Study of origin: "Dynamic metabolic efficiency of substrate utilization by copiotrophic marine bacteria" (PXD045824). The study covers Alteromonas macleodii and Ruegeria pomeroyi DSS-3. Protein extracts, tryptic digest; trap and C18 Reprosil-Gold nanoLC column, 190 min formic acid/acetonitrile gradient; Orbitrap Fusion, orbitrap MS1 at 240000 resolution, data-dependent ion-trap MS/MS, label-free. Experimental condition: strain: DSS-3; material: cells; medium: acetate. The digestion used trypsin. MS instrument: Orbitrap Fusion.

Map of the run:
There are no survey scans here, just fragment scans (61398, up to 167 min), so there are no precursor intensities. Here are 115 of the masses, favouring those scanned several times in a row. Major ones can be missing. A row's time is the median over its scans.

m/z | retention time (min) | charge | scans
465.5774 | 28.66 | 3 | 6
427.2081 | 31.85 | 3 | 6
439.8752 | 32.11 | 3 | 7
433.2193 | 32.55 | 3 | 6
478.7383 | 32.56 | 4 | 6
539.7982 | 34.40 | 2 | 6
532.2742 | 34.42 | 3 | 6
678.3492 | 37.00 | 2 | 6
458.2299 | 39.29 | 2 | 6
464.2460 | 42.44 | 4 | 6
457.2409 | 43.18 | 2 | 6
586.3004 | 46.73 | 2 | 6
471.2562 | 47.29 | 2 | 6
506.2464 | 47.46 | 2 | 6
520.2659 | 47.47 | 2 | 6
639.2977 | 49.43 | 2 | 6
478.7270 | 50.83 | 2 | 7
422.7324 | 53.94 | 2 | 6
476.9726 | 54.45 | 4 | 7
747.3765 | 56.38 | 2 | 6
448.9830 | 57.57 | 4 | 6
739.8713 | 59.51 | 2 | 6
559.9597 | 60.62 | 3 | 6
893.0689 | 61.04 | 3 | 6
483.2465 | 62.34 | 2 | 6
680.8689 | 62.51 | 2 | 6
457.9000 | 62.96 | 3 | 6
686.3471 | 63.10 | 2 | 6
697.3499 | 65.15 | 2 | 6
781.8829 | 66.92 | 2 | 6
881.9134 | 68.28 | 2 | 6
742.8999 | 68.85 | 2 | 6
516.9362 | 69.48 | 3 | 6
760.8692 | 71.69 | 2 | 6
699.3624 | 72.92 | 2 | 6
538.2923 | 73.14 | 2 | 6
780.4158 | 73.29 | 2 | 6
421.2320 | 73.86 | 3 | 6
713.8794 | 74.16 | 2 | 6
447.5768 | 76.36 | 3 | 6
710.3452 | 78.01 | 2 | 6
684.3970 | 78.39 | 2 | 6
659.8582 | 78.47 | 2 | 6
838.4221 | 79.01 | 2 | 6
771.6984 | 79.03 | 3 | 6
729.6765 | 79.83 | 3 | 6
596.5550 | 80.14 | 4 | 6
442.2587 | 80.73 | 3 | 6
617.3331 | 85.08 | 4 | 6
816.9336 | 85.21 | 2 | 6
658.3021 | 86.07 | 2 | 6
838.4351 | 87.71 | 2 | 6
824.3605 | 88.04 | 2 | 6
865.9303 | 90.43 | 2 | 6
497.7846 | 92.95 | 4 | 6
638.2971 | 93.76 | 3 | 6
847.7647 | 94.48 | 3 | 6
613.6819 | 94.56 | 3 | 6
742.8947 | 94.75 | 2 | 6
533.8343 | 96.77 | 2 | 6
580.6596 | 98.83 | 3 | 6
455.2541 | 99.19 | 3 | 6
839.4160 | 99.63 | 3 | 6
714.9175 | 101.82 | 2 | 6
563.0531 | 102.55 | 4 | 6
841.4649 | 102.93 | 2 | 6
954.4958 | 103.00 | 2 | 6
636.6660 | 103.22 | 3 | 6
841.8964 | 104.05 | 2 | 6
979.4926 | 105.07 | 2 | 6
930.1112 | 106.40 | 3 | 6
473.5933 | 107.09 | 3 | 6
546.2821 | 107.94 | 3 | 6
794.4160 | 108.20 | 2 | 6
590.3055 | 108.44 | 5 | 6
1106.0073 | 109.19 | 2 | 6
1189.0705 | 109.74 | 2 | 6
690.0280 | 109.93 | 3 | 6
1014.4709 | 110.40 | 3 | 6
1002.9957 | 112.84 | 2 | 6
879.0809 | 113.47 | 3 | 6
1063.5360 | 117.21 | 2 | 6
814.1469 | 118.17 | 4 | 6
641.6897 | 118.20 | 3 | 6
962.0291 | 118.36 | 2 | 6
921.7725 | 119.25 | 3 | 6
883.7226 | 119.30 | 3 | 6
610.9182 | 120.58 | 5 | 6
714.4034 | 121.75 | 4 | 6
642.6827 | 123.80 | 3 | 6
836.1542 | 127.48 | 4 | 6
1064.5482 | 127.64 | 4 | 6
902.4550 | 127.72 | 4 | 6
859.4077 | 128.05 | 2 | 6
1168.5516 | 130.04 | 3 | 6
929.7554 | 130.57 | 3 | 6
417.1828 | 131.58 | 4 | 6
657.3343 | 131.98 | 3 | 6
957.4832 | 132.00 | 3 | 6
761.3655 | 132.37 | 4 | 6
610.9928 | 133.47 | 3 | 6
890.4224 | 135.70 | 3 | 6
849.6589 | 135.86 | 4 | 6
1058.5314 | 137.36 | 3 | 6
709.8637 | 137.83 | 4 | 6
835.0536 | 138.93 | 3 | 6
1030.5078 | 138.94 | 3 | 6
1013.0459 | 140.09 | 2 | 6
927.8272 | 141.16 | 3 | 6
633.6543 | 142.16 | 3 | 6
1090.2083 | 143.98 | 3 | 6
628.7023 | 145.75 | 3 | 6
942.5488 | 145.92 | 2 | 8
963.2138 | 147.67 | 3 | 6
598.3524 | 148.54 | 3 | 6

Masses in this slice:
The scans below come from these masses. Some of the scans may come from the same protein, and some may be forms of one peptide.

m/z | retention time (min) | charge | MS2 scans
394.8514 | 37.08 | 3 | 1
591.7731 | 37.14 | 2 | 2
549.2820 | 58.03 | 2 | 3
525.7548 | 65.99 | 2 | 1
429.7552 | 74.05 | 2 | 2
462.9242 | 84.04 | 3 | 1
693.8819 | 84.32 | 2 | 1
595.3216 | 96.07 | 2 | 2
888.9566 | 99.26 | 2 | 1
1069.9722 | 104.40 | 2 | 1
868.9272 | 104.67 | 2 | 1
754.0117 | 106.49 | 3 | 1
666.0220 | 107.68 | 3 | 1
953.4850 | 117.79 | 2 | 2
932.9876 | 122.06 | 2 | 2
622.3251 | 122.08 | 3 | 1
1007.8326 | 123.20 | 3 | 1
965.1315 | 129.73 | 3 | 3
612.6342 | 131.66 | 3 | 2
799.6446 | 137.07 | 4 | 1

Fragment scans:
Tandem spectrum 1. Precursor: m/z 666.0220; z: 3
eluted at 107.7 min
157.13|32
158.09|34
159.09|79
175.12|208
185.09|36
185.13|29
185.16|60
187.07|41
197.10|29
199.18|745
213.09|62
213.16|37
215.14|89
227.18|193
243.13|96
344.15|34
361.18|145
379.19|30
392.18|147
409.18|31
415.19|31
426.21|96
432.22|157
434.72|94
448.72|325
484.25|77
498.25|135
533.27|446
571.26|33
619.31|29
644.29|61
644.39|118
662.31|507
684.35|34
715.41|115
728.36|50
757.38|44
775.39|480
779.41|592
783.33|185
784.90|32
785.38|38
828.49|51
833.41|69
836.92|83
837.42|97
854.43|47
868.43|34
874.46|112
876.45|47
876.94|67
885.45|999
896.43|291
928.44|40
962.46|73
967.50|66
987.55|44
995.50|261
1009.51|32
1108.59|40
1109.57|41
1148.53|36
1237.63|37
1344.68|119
Ions assigned:
- 158.09: y1-17
- 175.12: y1
- 185.09: internal-PD-28
- 185.16: internal-LV-28
- 187.07: internal-GE
- 199.18: a2
- 213.09: internal-PD
- 213.16: internal-LV
- 215.14: internal-EL-28
- 227.18: b2
- 243.13: internal-EL
- 361.18: y3
- 379.19: y7-18^2+
- 415.19: y4-17
- 426.21: internal-PDGR
- 432.22: y4
- 533.27: y5
- 644.29: y6-18
- 662.31: y6
- 757.38: y7-18
- 775.39: y7
- 779.41: y14^2+
- 836.92: y15^2+
- 837.42: y15^2+ 13C
- 874.46: y8
- 876.45: y16-18^2+
- 876.94: y16-18^2+ 13C
- 885.45: y16^2+
- 987.55: y9
- 1009.51: b9
- 1344.68: y12
Proposed peptide: LLPDGRPMELVIETAGER (99%)
Protein: Oligopeptide ABC transporter, periplasmic oligopeptide-binding protein (SPO0560, Q5LVY4)

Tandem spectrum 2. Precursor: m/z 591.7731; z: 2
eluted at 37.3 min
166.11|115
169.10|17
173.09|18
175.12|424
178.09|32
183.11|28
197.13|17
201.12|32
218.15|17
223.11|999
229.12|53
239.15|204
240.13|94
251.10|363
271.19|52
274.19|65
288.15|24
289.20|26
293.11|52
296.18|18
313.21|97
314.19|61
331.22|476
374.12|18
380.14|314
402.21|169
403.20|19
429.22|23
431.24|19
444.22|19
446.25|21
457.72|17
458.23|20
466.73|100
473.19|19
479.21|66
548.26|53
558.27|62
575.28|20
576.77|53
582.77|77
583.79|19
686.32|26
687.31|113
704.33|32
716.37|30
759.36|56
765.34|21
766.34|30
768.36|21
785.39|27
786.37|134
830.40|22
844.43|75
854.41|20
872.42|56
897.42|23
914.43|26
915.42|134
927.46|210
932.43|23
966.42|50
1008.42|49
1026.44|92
Ions assigned:
- 175.12: y1
- 201.12: internal-EV-28
- 223.11: a2
- 229.12: internal-EV
- 251.10: b2
- 288.15: y4^2+
- 293.11: internal-YE
- 313.21: y2-18
- 314.19: y2-17
- 331.22: y2
- 374.12: internal-EED
- 380.14: b3
- 402.21: y6^2+
- 429.22: y3-17
- 446.25: y3
- 457.72: y7-18^2+
- 458.23: y7-18^2+ 13C
- 466.73: y7^2+
- 473.19: internal-VEED
- 479.21: b4
- 548.26: y8^2+
- 558.27: y4-17
- 582.77: parent-18^2+
- 686.32: y5-18
- 704.33: y5
- 785.39: y6-18
- 786.37: y6-17
- 914.43: y7-18
- 915.42: y7-17
- 1008.42: b8
Proposed peptide: SYEVEEDRR (99%)
Protein: Oligopeptide ABC transporter, periplasmic oligopeptide-binding protein (SPO0560, Q5LVY4)

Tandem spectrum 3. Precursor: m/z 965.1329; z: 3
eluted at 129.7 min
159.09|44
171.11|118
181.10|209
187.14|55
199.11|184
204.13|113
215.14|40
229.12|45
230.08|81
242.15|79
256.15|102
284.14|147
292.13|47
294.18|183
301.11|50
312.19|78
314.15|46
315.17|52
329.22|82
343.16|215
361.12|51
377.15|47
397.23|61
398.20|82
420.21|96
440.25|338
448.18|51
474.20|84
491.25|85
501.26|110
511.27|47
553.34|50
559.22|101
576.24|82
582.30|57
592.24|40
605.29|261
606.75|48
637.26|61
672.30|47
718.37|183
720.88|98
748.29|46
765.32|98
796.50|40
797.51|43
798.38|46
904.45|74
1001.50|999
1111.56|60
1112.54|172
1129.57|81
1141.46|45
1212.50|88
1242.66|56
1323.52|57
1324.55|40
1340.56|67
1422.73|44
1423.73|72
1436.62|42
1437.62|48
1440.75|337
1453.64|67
Ions assigned:
- 159.09: W immonium
- 171.11: internal-PT-28
- 181.10: internal-PT-18
- 187.14: internal-TL-28
- 199.11: internal-PT
- 204.13: y2
- 215.14: internal-TL
- 229.12: b2
- 230.08: internal-DN
- 242.15: internal-QL
- 256.15: internal-PW-28
- 284.14: internal-PW
- 292.13: internal-YQ
- 294.18: internal-LPT-18
- 301.11: internal-DNA
- 312.19: internal-LPT
- 314.15: internal-NAQ
- 315.17: a3
- 343.16: b3
- 361.12: internal-DNM
- 377.15: internal-FDN
- 397.23: internal-PWI
- 420.21: y4
- 440.25: internal-QLPT
- 448.18: internal-FDNA
- 474.20: b4
- 491.25: y5
- 501.26: y9^2+
- 511.27: internal-PWIN
- 582.30: internal-PWINA
- 605.29: y6
- 637.26: b5
- 718.37: y7
- 720.88: y13^2+
- 748.29: b6-17
- 765.32: b6
- 904.45: y8
- 1001.50: y9
- 1111.56: y10-18
- 1112.54: y10-17
- 1129.57: y10
- 1141.46: b9
- 1212.50: b10
- 1242.66: y11
- 1323.52: b11-17
- 1340.56: b11
- 1422.73: y13-18
- 1423.73: y13-17
- 1436.62: b12-17
- 1437.62: b12-17 13C
- 1440.75: y13
- 1453.64: b12
Proposed peptide: LDNMYQFDNAQLPTLQPWINASEGK (99%)
Protein: Oligopeptide ABC transporter, periplasmic oligopeptide-binding protein (SPO0560, Q5LVY4)

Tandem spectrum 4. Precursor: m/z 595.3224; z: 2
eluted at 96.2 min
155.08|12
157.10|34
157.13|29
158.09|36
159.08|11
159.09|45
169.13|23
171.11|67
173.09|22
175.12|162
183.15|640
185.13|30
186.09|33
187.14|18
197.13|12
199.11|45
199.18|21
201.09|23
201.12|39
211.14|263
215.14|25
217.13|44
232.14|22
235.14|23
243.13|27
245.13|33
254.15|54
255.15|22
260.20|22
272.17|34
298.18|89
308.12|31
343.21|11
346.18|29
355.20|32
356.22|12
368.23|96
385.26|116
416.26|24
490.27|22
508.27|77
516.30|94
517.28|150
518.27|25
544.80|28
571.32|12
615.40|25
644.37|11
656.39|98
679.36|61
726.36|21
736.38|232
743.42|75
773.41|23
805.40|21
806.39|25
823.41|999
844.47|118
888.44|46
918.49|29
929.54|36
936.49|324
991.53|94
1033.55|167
Ions assigned:
- 157.10: b2
- 158.09: y1-17
- 169.13: internal-VP-28
- 175.12: y1
- 183.15: internal-PL-28
- 197.13: internal-VP
- 201.12: internal-LS
- 211.14: internal-PL
- 254.15: b3
- 298.18: internal-PLS
- 308.12: internal-SGY
- 355.20: internal-PLSG
- 368.23: y3-17
- 385.26: y3
- 508.27: y9-18^2+
- 516.30: y4
- 517.28: y9^2+
- 679.36: y5
- 736.38: y6
- 806.39: y7-17
- 823.41: y7
- 918.49: y8-18
- 936.49: y8
- 1033.55: y9
Proposed peptide: GVPLSGYMPIR (99%)
Protein: 5-formyltetrahydrofolate cyclo-ligase (SPO2954, Q5LP94)

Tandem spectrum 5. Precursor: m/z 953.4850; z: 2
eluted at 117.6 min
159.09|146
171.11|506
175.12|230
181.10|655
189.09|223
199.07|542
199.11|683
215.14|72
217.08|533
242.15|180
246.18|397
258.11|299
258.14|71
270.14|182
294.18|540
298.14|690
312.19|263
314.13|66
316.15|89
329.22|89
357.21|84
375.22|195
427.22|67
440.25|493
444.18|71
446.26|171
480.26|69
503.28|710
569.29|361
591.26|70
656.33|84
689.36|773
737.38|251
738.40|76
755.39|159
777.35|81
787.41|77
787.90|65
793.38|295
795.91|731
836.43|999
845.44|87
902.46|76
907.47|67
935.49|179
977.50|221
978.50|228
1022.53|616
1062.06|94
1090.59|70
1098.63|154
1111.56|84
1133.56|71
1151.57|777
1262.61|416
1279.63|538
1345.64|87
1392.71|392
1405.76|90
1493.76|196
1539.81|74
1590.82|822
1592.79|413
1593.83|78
Ions assigned:
- 159.09: W immonium
- 171.11: internal-PT-28
- 181.10: internal-PT-18
- 189.09: a2
- 199.07: b2-18
- 199.11: internal-PT
- 215.14: internal-TL
- 217.08: b2
- 242.15: internal-LQ
- 246.18: y2
- 258.11: internal-QE
- 294.18: internal-PTL-18
- 298.14: b3-18
- 312.19: internal-PTL
- 316.15: b3
- 357.21: y3-18
- 375.22: y3
- 440.25: internal-PTLQ
- 444.18: internal-WGAE
- 446.26: y4
- 503.28: y5
- 569.29: internal-PTLQE
- 656.33: internal-PTLQES
- 689.36: y6
- 737.38: b7-18
- 755.39: b7
- 787.41: y14-17^2+
- 795.91: y14^2+
- 836.43: y7
- 845.44: y15^2+
- 935.49: y8
- 1022.53: y9
- 1133.56: y10-18
- 1151.57: y10
- 1262.61: y11-17
- 1279.63: y11
- 1392.71: y12
- 1493.76: y13
- 1590.82: y14
Proposed peptide: DTVPTLQESVFWGAEVK (99%)
Protein: Oligopeptide ABC transporter, periplasmic oligopeptide-binding protein (SPO0560, Q5LVY4)

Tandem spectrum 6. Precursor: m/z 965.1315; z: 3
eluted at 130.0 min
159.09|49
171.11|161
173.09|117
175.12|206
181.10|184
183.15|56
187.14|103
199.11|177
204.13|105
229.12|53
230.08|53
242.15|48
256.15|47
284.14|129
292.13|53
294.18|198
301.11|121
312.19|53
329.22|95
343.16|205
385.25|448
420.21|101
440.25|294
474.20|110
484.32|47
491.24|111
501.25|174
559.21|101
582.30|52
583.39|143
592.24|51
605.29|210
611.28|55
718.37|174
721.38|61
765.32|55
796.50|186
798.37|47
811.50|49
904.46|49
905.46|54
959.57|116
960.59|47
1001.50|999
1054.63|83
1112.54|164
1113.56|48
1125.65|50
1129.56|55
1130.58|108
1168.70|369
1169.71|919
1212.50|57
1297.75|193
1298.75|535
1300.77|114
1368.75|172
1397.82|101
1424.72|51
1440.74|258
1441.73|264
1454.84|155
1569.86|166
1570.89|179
Same precursor as scan 3 and at about the same time. Shared peaks include that scan's y5, y6, y7, y8, y9, y9^2+, y10 and y13.
Ions assigned:
- 159.09: W immonium
- 204.13: y2
- 229.12: b2
- 294.18: internal-LPT-18
- 301.11: internal-DNA
- 312.19: internal-LPT
- 343.16: b3
- 420.21: y4
- 440.25: internal-QLPT
- 474.20: b4
- 491.24: y5
- 501.25: y9^2+
- 582.30: internal-PWINA
- 605.29: y6
- 718.37: y7
- 765.32: b6
- 904.46: y8
- 905.46: y8 13C
- 1001.50: y9
- 1112.54: y10-17
- 1129.56: y10
- 1212.50: b10
- 1440.74: y13
- 1441.73: y13 13C
Proposed peptide: LDNMYQFDNAQLPTLQPWINASEGK (99%)
Protein: Oligopeptide ABC transporter, periplasmic oligopeptide-binding protein (SPO0560, Q5LVY4)

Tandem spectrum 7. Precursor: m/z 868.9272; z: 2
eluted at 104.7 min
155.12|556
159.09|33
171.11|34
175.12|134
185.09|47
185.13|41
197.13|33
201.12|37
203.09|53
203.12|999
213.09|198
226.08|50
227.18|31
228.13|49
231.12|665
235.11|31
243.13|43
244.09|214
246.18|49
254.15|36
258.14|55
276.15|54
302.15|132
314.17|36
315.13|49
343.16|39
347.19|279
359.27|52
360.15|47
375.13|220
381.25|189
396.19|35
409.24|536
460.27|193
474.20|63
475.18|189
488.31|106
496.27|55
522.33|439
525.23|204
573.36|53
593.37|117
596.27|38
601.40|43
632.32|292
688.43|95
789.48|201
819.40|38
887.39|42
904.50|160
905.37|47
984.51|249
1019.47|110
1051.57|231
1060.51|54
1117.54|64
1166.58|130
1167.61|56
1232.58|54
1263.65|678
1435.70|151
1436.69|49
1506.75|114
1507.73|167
Ions assigned: none made
Proposed peptide: unassigned

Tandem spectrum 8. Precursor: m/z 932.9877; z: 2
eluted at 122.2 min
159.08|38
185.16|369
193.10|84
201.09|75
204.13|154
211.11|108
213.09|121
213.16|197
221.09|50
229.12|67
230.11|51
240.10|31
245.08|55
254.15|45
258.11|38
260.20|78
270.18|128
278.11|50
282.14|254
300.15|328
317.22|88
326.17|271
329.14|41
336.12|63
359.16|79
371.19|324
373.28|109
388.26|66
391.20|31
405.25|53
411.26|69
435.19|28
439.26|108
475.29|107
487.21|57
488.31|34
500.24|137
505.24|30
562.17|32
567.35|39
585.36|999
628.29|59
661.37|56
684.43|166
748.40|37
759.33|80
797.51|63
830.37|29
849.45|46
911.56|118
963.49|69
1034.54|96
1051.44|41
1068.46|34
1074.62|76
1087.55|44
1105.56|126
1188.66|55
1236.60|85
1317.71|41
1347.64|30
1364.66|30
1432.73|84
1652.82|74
Ions assigned:
- 185.16: a2
- 193.10: internal-GY-28
- 213.09: internal-PD
- 213.16: b2
- 221.09: internal-GY
- 229.12: internal-DL
- 245.08: internal-DE
- 260.20: y2
- 270.18: b3
- 278.11: internal-NY
- 326.17: internal-PDL
- 336.12: internal-GYD
- 373.28: y3
- 391.20: internal-YNL
- 435.19: internal-VGYD
- 439.26: internal-PDLL
- 488.31: y4
- 505.24: internal-NYNL
- 567.35: y5-18
- 585.36: y5
- 684.43: y6
- 797.51: y7
- 911.56: y8
- 1051.44: b9-17
- 1068.46: b9
- 1074.62: y9
- 1188.66: y10
- 1317.71: y11
- 1432.73: y12
- 1652.82: y14
Proposed peptide: LVGYDENYNLVPDLLK (99%)
Protein: Oligopeptide ABC transporter, periplasmic oligopeptide-binding protein (SPO0560, Q5LVY4)

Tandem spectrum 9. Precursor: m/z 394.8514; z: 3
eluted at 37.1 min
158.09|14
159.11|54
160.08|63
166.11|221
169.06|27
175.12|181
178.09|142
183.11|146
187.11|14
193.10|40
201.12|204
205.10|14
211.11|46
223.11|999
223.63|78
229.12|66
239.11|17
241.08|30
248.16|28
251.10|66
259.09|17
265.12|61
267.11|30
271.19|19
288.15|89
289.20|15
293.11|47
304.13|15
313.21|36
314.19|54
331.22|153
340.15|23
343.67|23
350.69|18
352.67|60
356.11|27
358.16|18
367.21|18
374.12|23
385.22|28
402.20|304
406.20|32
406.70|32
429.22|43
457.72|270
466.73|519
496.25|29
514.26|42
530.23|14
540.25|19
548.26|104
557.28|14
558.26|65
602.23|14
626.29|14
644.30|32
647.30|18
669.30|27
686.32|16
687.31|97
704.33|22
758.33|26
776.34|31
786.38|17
Same neutral mass as scan 2, in a different charge state and at about the same time. Recurring here: that scan's b2, y1, y2, y4^2+, y5, y6^2+, y7^2+ and y8^2+.
Ions assigned:
- 158.09: y1-17
- 166.11: y2^2+
- 175.12: y1
- 201.12: internal-EV-28
- 211.11: internal-EV-18
- 223.11: a2
- 223.63: y3^2+
- 229.12: internal-EV
- 241.08: internal-EE-18
- 251.10: b2
- 259.09: internal-EE
- 265.12: internal-YE-28
- 288.15: y4^2+
- 293.11: internal-YE
- 313.21: y2-18
- 314.19: y2-17
- 331.22: y2
- 340.15: internal-EVE-18
- 343.67: y5-18^2+
- 352.67: y5^2+
- 356.11: internal-EED-18
- 358.16: internal-EVE
- 374.12: internal-EED
- 402.20: y6^2+
- 429.22: y3-17
- 457.72: y7-18^2+
- 466.73: y7^2+
- 548.26: y8^2+
- 557.28: y4-18
- 558.26: y4-17
- 686.32: y5-18
- 687.31: y5-17
- 704.33: y5
- 786.38: y6-17
Proposed peptide: SYEVEEDRR (99%)
Protein: Oligopeptide ABC transporter, periplasmic oligopeptide-binding protein (SPO0560, Q5LVY4)

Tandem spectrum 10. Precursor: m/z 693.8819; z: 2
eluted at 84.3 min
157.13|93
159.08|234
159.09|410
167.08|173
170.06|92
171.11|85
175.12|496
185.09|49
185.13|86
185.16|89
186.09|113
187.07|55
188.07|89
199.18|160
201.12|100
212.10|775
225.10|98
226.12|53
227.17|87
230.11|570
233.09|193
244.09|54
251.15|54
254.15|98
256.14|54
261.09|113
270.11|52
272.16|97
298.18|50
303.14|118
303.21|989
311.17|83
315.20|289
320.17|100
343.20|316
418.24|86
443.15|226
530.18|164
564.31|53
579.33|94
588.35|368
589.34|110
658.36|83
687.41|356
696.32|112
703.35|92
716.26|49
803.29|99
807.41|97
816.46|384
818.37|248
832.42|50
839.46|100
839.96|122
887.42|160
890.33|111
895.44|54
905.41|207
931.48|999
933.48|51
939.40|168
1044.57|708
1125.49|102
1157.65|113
Ions assigned:
- 157.13: internal-AL-28
- 159.08: b2
- 171.11: internal-GL
- 175.12: y1
- 185.13: internal-AL
- 199.18: internal-LL-28
- 212.10: b3-18
- 227.17: internal-LL
- 230.11: b3
- 254.15: internal-SAL-18
- 272.16: internal-SAL
- 303.21: y2
- 315.20: a4
- 343.20: b4
- 418.24: y3
- 579.33: y10^2+
- 588.35: y5
- 658.36: y12^2+
- 687.41: y6
- 816.46: y7
- 931.48: y8
- 1044.57: y9
- 1157.65: y10
Proposed peptide: ASALLDEVGLDKR (99%)
Protein: Oligopeptide ABC transporter, periplasmic oligopeptide-binding protein (SPO0560, Q5LVY4)

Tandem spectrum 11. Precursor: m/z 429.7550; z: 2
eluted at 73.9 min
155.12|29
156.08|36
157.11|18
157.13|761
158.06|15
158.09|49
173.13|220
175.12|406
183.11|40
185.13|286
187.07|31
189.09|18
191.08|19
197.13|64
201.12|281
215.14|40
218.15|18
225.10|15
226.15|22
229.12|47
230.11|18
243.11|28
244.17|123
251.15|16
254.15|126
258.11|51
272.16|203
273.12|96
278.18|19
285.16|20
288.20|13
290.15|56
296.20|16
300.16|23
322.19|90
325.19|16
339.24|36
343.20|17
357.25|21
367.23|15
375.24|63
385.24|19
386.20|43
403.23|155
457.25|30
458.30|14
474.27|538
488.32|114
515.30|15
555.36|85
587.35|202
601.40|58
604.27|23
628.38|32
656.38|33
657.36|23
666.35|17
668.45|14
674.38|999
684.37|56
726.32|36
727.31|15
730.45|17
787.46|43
Ions assigned:
- 157.11: y1-18
- 157.13: a2
- 158.09: y1-17
- 173.13: internal-LS-28
- 175.12: y1
- 183.11: internal-LS-18
- 185.13: b2
- 201.12: internal-LS
- 229.12: internal-ID
- 244.17: a3
- 254.15: b3-18
- 272.16: b3
- 273.12: y2-17
- 290.15: y2
- 300.16: internal-AID
- 367.23: b4-18
- 386.20: y3-17
- 403.23: y3
- 474.27: y4
- 587.35: y5
- 656.38: y6-18
- 674.38: y6
- 787.46: y7
Proposed peptide: ALSLAIDR (99%)
Protein: Oligopeptide ABC transporter, periplasmic oligopeptide-binding protein (SPO0560, Q5LVY4)
Likely also present: AGEILSLR, 2+, precursor 429.76. Ions: b3 258.11, y2 288.20, y3 375.24, y4 488.32, y5 601.40, y6 730.45

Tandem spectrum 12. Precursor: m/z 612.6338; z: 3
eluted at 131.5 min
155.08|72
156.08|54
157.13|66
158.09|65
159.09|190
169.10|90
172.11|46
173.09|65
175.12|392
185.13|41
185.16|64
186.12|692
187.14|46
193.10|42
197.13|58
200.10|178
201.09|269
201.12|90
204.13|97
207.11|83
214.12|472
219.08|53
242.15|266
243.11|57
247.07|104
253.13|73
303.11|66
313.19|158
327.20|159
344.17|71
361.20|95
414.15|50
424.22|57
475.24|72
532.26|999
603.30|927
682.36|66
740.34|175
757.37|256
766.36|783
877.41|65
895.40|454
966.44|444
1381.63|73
Ions assigned: none made
Proposed peptide: none found

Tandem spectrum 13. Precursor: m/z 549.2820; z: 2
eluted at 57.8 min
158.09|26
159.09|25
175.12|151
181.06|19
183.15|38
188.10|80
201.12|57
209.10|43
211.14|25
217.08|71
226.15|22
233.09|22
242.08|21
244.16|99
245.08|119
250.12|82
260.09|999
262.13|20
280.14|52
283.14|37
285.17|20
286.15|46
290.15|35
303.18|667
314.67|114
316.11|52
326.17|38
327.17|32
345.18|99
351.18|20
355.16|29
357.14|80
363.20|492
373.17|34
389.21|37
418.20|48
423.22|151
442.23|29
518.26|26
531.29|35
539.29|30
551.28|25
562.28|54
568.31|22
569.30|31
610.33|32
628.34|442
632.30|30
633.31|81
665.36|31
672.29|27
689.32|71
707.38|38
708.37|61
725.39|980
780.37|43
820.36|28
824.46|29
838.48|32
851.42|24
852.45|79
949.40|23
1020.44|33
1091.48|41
Ions assigned:
- 158.09: y1-17
- 175.12: y1
- 183.15: internal-LP-28
- 211.14: internal-LP
- 242.08: b3-18
- 260.09: b3
- 285.17: y2-18
- 286.15: y2-17
- 303.18: y2
- 314.67: y5^2+
- 326.17: internal-DLP
- 345.18: a4
- 355.16: b4-18
- 363.20: y6^2+
- 373.17: b4
- 418.20: y3
- 423.22: internal-DLPP
- 531.29: y4
- 551.28: internal-PPIDQ
- 610.33: y5-18
- 628.34: y5
- 707.38: y6-18
- 708.37: y6-17
- 725.39: y6
- 838.48: y7
Proposed peptide: SGDLPPIDQR (99%)
Protein: Oligopeptide ABC transporter, periplasmic oligopeptide-binding protein (SPO0560, Q5LVY4)

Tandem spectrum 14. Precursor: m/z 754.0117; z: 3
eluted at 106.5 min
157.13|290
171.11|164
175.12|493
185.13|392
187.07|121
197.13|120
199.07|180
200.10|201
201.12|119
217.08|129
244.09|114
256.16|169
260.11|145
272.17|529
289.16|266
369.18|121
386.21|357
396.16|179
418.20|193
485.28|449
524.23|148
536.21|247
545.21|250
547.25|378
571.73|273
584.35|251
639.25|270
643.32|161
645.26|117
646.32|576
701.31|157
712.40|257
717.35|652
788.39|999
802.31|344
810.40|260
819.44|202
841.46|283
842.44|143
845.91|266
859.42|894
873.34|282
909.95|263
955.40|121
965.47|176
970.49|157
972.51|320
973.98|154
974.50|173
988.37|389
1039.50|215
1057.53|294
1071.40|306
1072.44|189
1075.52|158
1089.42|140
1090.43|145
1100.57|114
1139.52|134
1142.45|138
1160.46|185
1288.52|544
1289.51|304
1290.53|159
Ions assigned:
- 157.13: internal-LA-28
- 171.11: internal-AV
- 175.12: y1
- 185.13: internal-LA
- 187.07: internal-AD
- 199.07: internal-DT-18
- 200.10: internal-AQ
- 217.08: internal-DT
- 244.09: internal-QD
- 256.16: internal-LAA
- 289.16: y2
- 396.16: b3
- 418.20: y3
- 524.23: b4
- 536.21: b9-18^2+
- 545.21: b9^2+
- 547.25: y4
- 571.73: b10-18^2+
- 639.25: b5
- 646.32: y5
- 701.31: b12^2+
- 717.35: y6
- 788.39: y7
- 802.31: b6
- 859.42: y8
- 873.34: b7
- 972.51: y9
- 988.37: b8
- 1089.42: b9
- 1090.43: b9 13C
- 1100.57: y10
- 1142.45: b10-18
- 1160.46: b10
- 1288.52: b11
Proposed peptide: (-17.03)-QFHQDYADTAQLAAAVEENR (99%)
Protein: Oligopeptide ABC transporter, periplasmic oligopeptide-binding protein (SPO0560, Q5LVY4)

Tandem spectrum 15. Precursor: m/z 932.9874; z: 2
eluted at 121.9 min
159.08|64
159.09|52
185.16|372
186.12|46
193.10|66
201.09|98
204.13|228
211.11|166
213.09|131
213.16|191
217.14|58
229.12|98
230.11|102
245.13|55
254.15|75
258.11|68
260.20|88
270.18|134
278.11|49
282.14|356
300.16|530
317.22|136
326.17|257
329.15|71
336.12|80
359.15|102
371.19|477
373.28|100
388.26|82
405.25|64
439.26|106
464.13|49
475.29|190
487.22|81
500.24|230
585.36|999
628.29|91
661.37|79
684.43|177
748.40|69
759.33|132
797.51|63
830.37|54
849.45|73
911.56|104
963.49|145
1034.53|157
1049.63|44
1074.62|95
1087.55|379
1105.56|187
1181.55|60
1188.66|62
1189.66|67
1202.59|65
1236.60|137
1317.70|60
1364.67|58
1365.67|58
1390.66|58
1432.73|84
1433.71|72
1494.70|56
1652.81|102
The same precursor as scan 8 and at about the same time. The peaks in common include scan 8's y6, y7, y8, y9, y10, y11, y12 and y14.
Ions assigned:
- 185.16: a2
- 213.16: b2
- 260.20: y2
- 270.18: b3
- 326.17: internal-PDL
- 336.12: internal-GYD
- 373.28: y3
- 439.26: internal-PDLL
- 585.36: y5
- 684.43: y6
- 797.51: y7
- 911.56: y8
- 1074.62: y9
- 1181.55: b10
- 1188.66: y10
- 1189.66: y10 13C
- 1317.70: y11
- 1432.73: y12
- 1652.81: y14
Proposed peptide: LVGYDENYNLVPDLLK (99%)
Protein: Oligopeptide ABC transporter, periplasmic oligopeptide-binding protein (SPO0560, Q5LVY4)

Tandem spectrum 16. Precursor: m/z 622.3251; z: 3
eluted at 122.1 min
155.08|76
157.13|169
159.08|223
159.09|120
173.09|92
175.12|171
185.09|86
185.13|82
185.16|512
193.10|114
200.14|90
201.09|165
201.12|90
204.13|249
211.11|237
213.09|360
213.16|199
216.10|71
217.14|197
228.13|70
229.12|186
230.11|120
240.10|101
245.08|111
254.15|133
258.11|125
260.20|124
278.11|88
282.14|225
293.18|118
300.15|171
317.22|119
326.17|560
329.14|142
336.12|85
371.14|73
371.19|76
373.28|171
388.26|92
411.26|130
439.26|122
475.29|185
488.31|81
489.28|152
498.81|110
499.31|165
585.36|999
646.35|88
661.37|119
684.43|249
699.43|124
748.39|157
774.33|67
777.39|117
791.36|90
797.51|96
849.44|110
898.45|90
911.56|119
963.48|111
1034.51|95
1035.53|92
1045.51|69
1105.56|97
The same neutral mass as scan 15, in a different charge state and at about the same time. Recurring here: that scan's b2, y2, y3, y5, y6, y7 and y8.
Ions assigned:
- 185.16: a2
- 213.16: b2
- 260.20: y2
- 293.18: y5^2+
- 326.17: internal-PDL
- 336.12: internal-GYD
- 373.28: y3
- 439.26: internal-PDLL
- 488.31: y4
- 585.36: y5
- 684.43: y6
- 774.33: b7-17
- 791.36: b7
- 797.51: y7
- 911.56: y8
Proposed peptide: LVGYDENYNLVPDLLK (99%)
Protein: Oligopeptide ABC transporter, periplasmic oligopeptide-binding protein (SPO0560, Q5LVY4)

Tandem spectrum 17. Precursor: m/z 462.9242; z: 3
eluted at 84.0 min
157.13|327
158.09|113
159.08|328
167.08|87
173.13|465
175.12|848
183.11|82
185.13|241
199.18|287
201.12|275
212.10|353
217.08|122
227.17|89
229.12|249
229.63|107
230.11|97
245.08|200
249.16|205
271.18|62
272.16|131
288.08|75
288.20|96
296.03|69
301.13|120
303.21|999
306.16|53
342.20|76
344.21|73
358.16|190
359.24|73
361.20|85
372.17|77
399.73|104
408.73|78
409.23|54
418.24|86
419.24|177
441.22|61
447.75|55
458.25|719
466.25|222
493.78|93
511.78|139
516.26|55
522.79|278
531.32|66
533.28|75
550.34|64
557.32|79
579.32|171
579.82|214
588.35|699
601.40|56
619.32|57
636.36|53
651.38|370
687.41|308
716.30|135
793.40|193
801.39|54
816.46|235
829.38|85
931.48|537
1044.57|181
The same neutral mass as scan 10, at another charge and at about the same time. The peaks in common include that scan's y2, y3, y5, y6, y7, y8, y9 and y10^2+.
Ions assigned:
- 157.13: internal-AL-28
- 158.09: y1-17
- 159.08: b2
- 175.12: y1
- 185.13: internal-AL
- 199.18: internal-LL-28
- 201.12: internal-LD-28
- 212.10: b3-18
- 217.08: internal-DE-28
- 227.17: internal-LL
- 229.12: internal-LD
- 230.11: b3
- 245.08: internal-DE
- 272.16: internal-SAL
- 303.21: y2
- 342.20: internal-LLD
- 344.21: y6^2+
- 358.16: internal-LDE
- 399.73: y7-18^2+
- 408.73: y7^2+
- 418.24: y3
- 466.25: y8^2+
- 522.79: y9^2+
- 531.32: y4
- 579.32: y10^2+
- 579.82: y10^2+ 13C
- 588.35: y5
- 687.41: y6
- 816.46: y7
- 931.48: y8
- 1044.57: y9
Proposed peptide: ASALLDEVGLDKR (99%)
Protein: Oligopeptide ABC transporter, periplasmic oligopeptide-binding protein (SPO0560, Q5LVY4)
Likely also present: YHATADGLVPWR, 3+, precursor 462.57. Ions: b2 301.13, y2 361.20, b3 372.17, y3 458.25, y4 557.32, b7 716.30, b8 829.38

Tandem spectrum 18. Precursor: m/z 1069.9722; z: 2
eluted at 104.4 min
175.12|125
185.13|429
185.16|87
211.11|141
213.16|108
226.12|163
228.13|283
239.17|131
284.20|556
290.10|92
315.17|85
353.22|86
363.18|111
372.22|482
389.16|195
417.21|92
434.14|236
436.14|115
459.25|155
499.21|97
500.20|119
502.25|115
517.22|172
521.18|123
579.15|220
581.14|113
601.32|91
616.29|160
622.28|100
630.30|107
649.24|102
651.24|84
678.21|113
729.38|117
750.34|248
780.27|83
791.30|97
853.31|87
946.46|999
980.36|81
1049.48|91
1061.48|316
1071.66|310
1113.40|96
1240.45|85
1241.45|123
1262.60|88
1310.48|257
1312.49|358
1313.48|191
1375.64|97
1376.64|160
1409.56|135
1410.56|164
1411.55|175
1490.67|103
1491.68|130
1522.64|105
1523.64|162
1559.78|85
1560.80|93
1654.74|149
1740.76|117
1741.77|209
Ions assigned: none made
Proposed peptide: unassigned
Several fragments fit a peptide of similar m/z: IAVISYDNSIDPVGAC(+57.02)VGMR, 2+, precursor 1069.02. Ions: y1 175.12, b2 185.13, b3 284.20, y3 363.18, y5 622.28, y7 750.34, y9 946.46, y13 1375.64, y14 1490.67, y16 1740.76

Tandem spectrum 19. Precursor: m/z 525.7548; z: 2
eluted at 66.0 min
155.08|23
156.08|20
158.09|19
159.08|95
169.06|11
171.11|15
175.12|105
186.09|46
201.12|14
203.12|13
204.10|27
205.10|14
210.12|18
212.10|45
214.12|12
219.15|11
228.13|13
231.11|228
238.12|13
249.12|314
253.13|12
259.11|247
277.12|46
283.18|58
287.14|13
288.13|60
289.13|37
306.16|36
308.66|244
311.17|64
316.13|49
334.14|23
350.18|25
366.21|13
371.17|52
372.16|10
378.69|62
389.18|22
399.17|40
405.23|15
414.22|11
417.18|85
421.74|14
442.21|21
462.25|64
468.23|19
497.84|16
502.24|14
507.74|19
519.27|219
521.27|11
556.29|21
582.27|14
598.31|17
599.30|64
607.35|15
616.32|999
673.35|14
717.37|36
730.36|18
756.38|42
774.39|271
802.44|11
Ions assigned:
- 155.08: internal-PG
- 158.09: y1-17
- 159.08: internal-GT
- 175.12: y1
- 205.10: internal-FG
- 212.10: internal-PGG
- 214.12: internal-GGV
- 249.12: a2
- 259.11: b2-18
- 277.12: b2
- 289.13: y2-17
- 306.16: y2
- 308.66: y6^2+
- 311.17: internal-PGGV
- 316.13: b3-18
- 334.14: b3
- 350.18: y7-18^2+
- 378.69: y8-18^2+
- 405.23: y3
- 417.18: b4-18
- 442.21: internal-PGGVM
- 462.25: y4
- 502.24: y5-17
- 519.27: y5
- 599.30: y6-17
- 616.32: y6
- 717.37: y7
- 756.38: y8-18
- 774.39: y8
Proposed peptide: EFGTPGGVMR (99%)
Protein: Oligopeptide ABC transporter, periplasmic oligopeptide-binding protein (SPO0560, Q5LVY4)

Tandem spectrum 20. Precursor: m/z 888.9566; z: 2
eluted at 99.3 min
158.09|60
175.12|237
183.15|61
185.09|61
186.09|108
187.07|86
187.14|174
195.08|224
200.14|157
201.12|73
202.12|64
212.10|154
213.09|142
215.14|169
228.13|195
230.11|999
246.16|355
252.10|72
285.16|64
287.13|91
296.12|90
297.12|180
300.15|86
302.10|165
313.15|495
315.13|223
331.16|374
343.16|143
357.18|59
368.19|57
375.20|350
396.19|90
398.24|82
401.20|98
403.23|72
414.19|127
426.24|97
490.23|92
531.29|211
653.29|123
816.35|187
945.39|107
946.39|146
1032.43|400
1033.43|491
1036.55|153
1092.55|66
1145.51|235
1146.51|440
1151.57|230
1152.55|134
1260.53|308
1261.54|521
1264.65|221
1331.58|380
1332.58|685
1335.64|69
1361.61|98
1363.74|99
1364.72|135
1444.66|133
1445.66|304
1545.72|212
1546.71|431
Ions assigned:
- 158.09: y1-17
- 175.12: y1
- 187.07: b2
- 287.13: a3
- 297.12: b3-18
- 315.13: b3
- 396.19: b4-18
- 531.29: y5
- 1036.55: y10
- 1151.57: y11
- 1264.65: y12
Proposed peptide: EGQVVIDFGTSLPASTR (99%)
Protein: 6-phosphogluconate dehydrogenase domain protein (SPO2428, Q5LQR0)
Likely also present: TQTLADLSEYYDEAR, 2+, precursor 887.90. Ions: b2 230.11, y2 246.16, b3 331.16, y3 375.20, y4 490.23, y5 653.29, y6 816.35, y8 1032.43, y9 1145.51, y10 1260.53, y11 1331.58, y12 1444.66

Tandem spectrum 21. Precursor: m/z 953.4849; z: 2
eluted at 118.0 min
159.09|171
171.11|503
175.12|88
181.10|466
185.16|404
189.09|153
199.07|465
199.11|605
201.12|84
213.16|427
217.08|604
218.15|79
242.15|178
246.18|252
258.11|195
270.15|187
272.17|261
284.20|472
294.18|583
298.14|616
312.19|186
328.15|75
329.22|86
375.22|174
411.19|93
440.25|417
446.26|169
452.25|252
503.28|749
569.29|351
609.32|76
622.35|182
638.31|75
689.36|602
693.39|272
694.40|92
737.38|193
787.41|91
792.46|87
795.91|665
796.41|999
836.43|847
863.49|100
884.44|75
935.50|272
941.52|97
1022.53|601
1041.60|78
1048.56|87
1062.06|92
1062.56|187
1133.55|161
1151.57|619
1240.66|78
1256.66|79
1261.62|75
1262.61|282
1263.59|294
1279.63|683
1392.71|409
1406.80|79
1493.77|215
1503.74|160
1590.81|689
The same precursor as scan 5 and at about the same time. The peaks in common include that scan's y8, y9, y10, y11, y12, y13, y14 and y14^2+.
Ions assigned:
- 159.09: W immonium
- 171.11: internal-PT-28
- 181.10: internal-PT-18
- 189.09: a2
- 199.07: b2-18
- 199.11: internal-PT
- 201.12: internal-TV
- 217.08: b2
- 242.15: internal-LQ
- 246.18: y2
- 258.11: internal-QE
- 294.18: internal-PTL-18
- 298.14: b3-18
- 312.19: internal-PTL
- 375.22: y3
- 440.25: internal-PTLQ
- 446.26: y4
- 503.28: y5
- 569.29: internal-PTLQE
- 609.32: b6-18
- 689.36: y6
- 737.38: b7-18
- 787.41: y14-17^2+
- 795.91: y14^2+
- 796.41: y14^2+ 13C
- 836.43: y7
- 884.44: b8
- 935.50: y8
- 1022.53: y9
- 1133.55: y10-18
- 1151.57: y10
- 1261.62: y11-18
- 1262.61: y11-17
- 1279.63: y11
- 1392.71: y12
- 1493.77: y13
- 1590.81: y14
Proposed peptide: DTVPTLQESVFWGAEVK (99%)
Protein: Oligopeptide ABC transporter, periplasmic oligopeptide-binding protein (SPO0560, Q5LVY4)

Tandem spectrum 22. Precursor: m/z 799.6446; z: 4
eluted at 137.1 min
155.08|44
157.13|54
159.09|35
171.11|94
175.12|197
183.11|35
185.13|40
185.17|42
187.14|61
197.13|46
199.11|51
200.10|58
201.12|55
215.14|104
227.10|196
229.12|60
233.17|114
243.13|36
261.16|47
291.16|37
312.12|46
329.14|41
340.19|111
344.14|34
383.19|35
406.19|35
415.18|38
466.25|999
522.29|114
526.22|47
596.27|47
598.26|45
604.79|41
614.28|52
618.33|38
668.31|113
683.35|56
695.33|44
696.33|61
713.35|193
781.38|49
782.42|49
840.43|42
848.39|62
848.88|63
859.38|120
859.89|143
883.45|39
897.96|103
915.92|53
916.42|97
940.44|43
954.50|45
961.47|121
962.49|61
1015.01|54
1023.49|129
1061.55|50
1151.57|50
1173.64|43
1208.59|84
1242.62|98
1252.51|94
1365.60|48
Ions assigned: none made
Proposed peptide: not identified

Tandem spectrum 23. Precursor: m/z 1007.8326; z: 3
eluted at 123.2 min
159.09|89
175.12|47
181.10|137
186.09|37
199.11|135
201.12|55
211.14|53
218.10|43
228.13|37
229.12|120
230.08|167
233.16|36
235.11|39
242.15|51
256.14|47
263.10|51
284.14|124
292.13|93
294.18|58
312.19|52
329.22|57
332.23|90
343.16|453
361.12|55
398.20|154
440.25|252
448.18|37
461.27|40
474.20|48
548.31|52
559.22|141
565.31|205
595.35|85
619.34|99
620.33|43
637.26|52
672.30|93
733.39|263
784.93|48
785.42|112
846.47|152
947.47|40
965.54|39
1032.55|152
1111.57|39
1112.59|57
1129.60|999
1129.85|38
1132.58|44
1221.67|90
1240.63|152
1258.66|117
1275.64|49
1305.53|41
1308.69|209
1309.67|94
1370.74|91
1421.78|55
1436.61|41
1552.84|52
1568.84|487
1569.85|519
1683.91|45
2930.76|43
Against scan 3, this peptide measures about 128.10 Da heavier. Recurring here: scan 3's b2, b3, b4 and b5. Shifted by that mass: scan 3's y2 to 332.23 (y3 here), y4 to 548.31 (y5 here), y5 to 619.34 (y6 here), y6 to 733.39 (y7 here), y7 to 846.47 (y8 here).
Ions assigned:
- 159.09: W immonium
- 181.10: internal-PT-18
- 186.09: internal-NA
- 199.11: internal-PT
- 201.12: a2
- 211.14: internal-LP
- 228.13: internal-IN
- 229.12: b2
- 230.08: internal-DN
- 235.11: internal-FD-28
- 242.15: internal-QL
- 256.14: internal-PW-28
- 263.10: internal-FD
- 284.14: internal-PW
- 292.13: internal-YQ
- 294.18: internal-LPT-18
- 312.19: internal-LPT
- 332.23: y3
- 343.16: b3
- 361.12: internal-DNM
- 440.25: internal-QLPT
- 448.18: internal-FDNA
- 461.27: y4
- 474.20: b4
- 548.31: y5
- 565.31: y10^2+
- 619.34: y6
- 620.33: y11-18^2+
- 637.26: b5
- 733.39: y7
- 784.93: y14^2+
- 846.47: y8
- 1032.55: y9
- 1129.60: y10
- 1240.63: y11-17
- 1370.74: y12
- 1436.61: b12-17
- 1568.84: y14
- 1569.85: y14 13C
Proposed peptide: LDNMYQFDNAQLPTLQPWINASEGKK (99%)
Protein: Oligopeptide ABC transporter, periplasmic oligopeptide-binding protein (SPO0560, Q5LVY4)

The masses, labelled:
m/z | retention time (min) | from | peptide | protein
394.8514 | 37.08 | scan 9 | SYEVEEDRR | Oligopeptide ABC transporter, periplasmic oligopeptide-binding protein (Q5LVY4)
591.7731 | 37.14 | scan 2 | SYEVEEDRR | Oligopeptide ABC transporter, periplasmic oligopeptide-binding protein (Q5LVY4)
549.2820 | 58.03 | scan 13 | SGDLPPIDQR | Oligopeptide ABC transporter, periplasmic oligopeptide-binding protein (Q5LVY4)
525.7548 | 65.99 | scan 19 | EFGTPGGVMR | Oligopeptide ABC transporter, periplasmic oligopeptide-binding protein (Q5LVY4)
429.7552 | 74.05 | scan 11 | ALSLAIDR | Oligopeptide ABC transporter, periplasmic oligopeptide-binding protein (Q5LVY4)
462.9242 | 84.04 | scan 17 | ASALLDEVGLDKR | Oligopeptide ABC transporter, periplasmic oligopeptide-binding protein (Q5LVY4)
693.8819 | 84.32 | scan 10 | ASALLDEVGLDKR | Oligopeptide ABC transporter, periplasmic oligopeptide-binding protein (Q5LVY4)
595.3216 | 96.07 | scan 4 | GVPLSGYMPIR | 5-formyltetrahydrofolate cyclo-ligase (Q5LP94)
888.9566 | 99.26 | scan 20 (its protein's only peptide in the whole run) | EGQVVIDFGTSLPASTR | 6-phosphogluconate dehydrogenase domain protein (Q5LQR0) (rests on one peptide)
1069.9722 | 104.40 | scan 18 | unknown | -
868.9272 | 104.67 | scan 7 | unknown | -
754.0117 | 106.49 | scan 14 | (-17.03)-QFHQDYADTAQLAAAVEENR | Oligopeptide ABC transporter, periplasmic oligopeptide-binding protein (Q5LVY4)
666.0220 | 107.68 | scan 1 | LLPDGRPMELVIETAGER | Oligopeptide ABC transporter, periplasmic oligopeptide-binding protein (Q5LVY4)
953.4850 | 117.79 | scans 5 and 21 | DTVPTLQESVFWGAEVK | Oligopeptide ABC transporter, periplasmic oligopeptide-binding protein (Q5LVY4)
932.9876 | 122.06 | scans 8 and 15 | LVGYDENYNLVPDLLK | Oligopeptide ABC transporter, periplasmic oligopeptide-binding protein (Q5LVY4)
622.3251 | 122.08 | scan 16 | LVGYDENYNLVPDLLK | Oligopeptide ABC transporter, periplasmic oligopeptide-binding protein (Q5LVY4)
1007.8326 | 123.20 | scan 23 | LDNMYQFDNAQLPTLQPWINASEGKK | Oligopeptide ABC transporter, periplasmic oligopeptide-binding protein (Q5LVY4)
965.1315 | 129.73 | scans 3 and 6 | LDNMYQFDNAQLPTLQPWINASEGK | Oligopeptide ABC transporter, periplasmic oligopeptide-binding protein (Q5LVY4)
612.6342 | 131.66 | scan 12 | unknown | -
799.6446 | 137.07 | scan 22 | unknown | -

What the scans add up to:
- Scans 1, 2, 3, 5, 6, 8, 9, 10, 11, 13, 14, 15, 16, 17, 19, 21 and 23: 11 peptides of Oligopeptide ABC transporter, periplasmic oligopeptide-binding protein (SPO0560, Q5LVY4). These scans cover residues 26-52, 68-77, 97-121, 214-233, 244-269, 377-384, 426-438 and 445-462 of its 638 residues.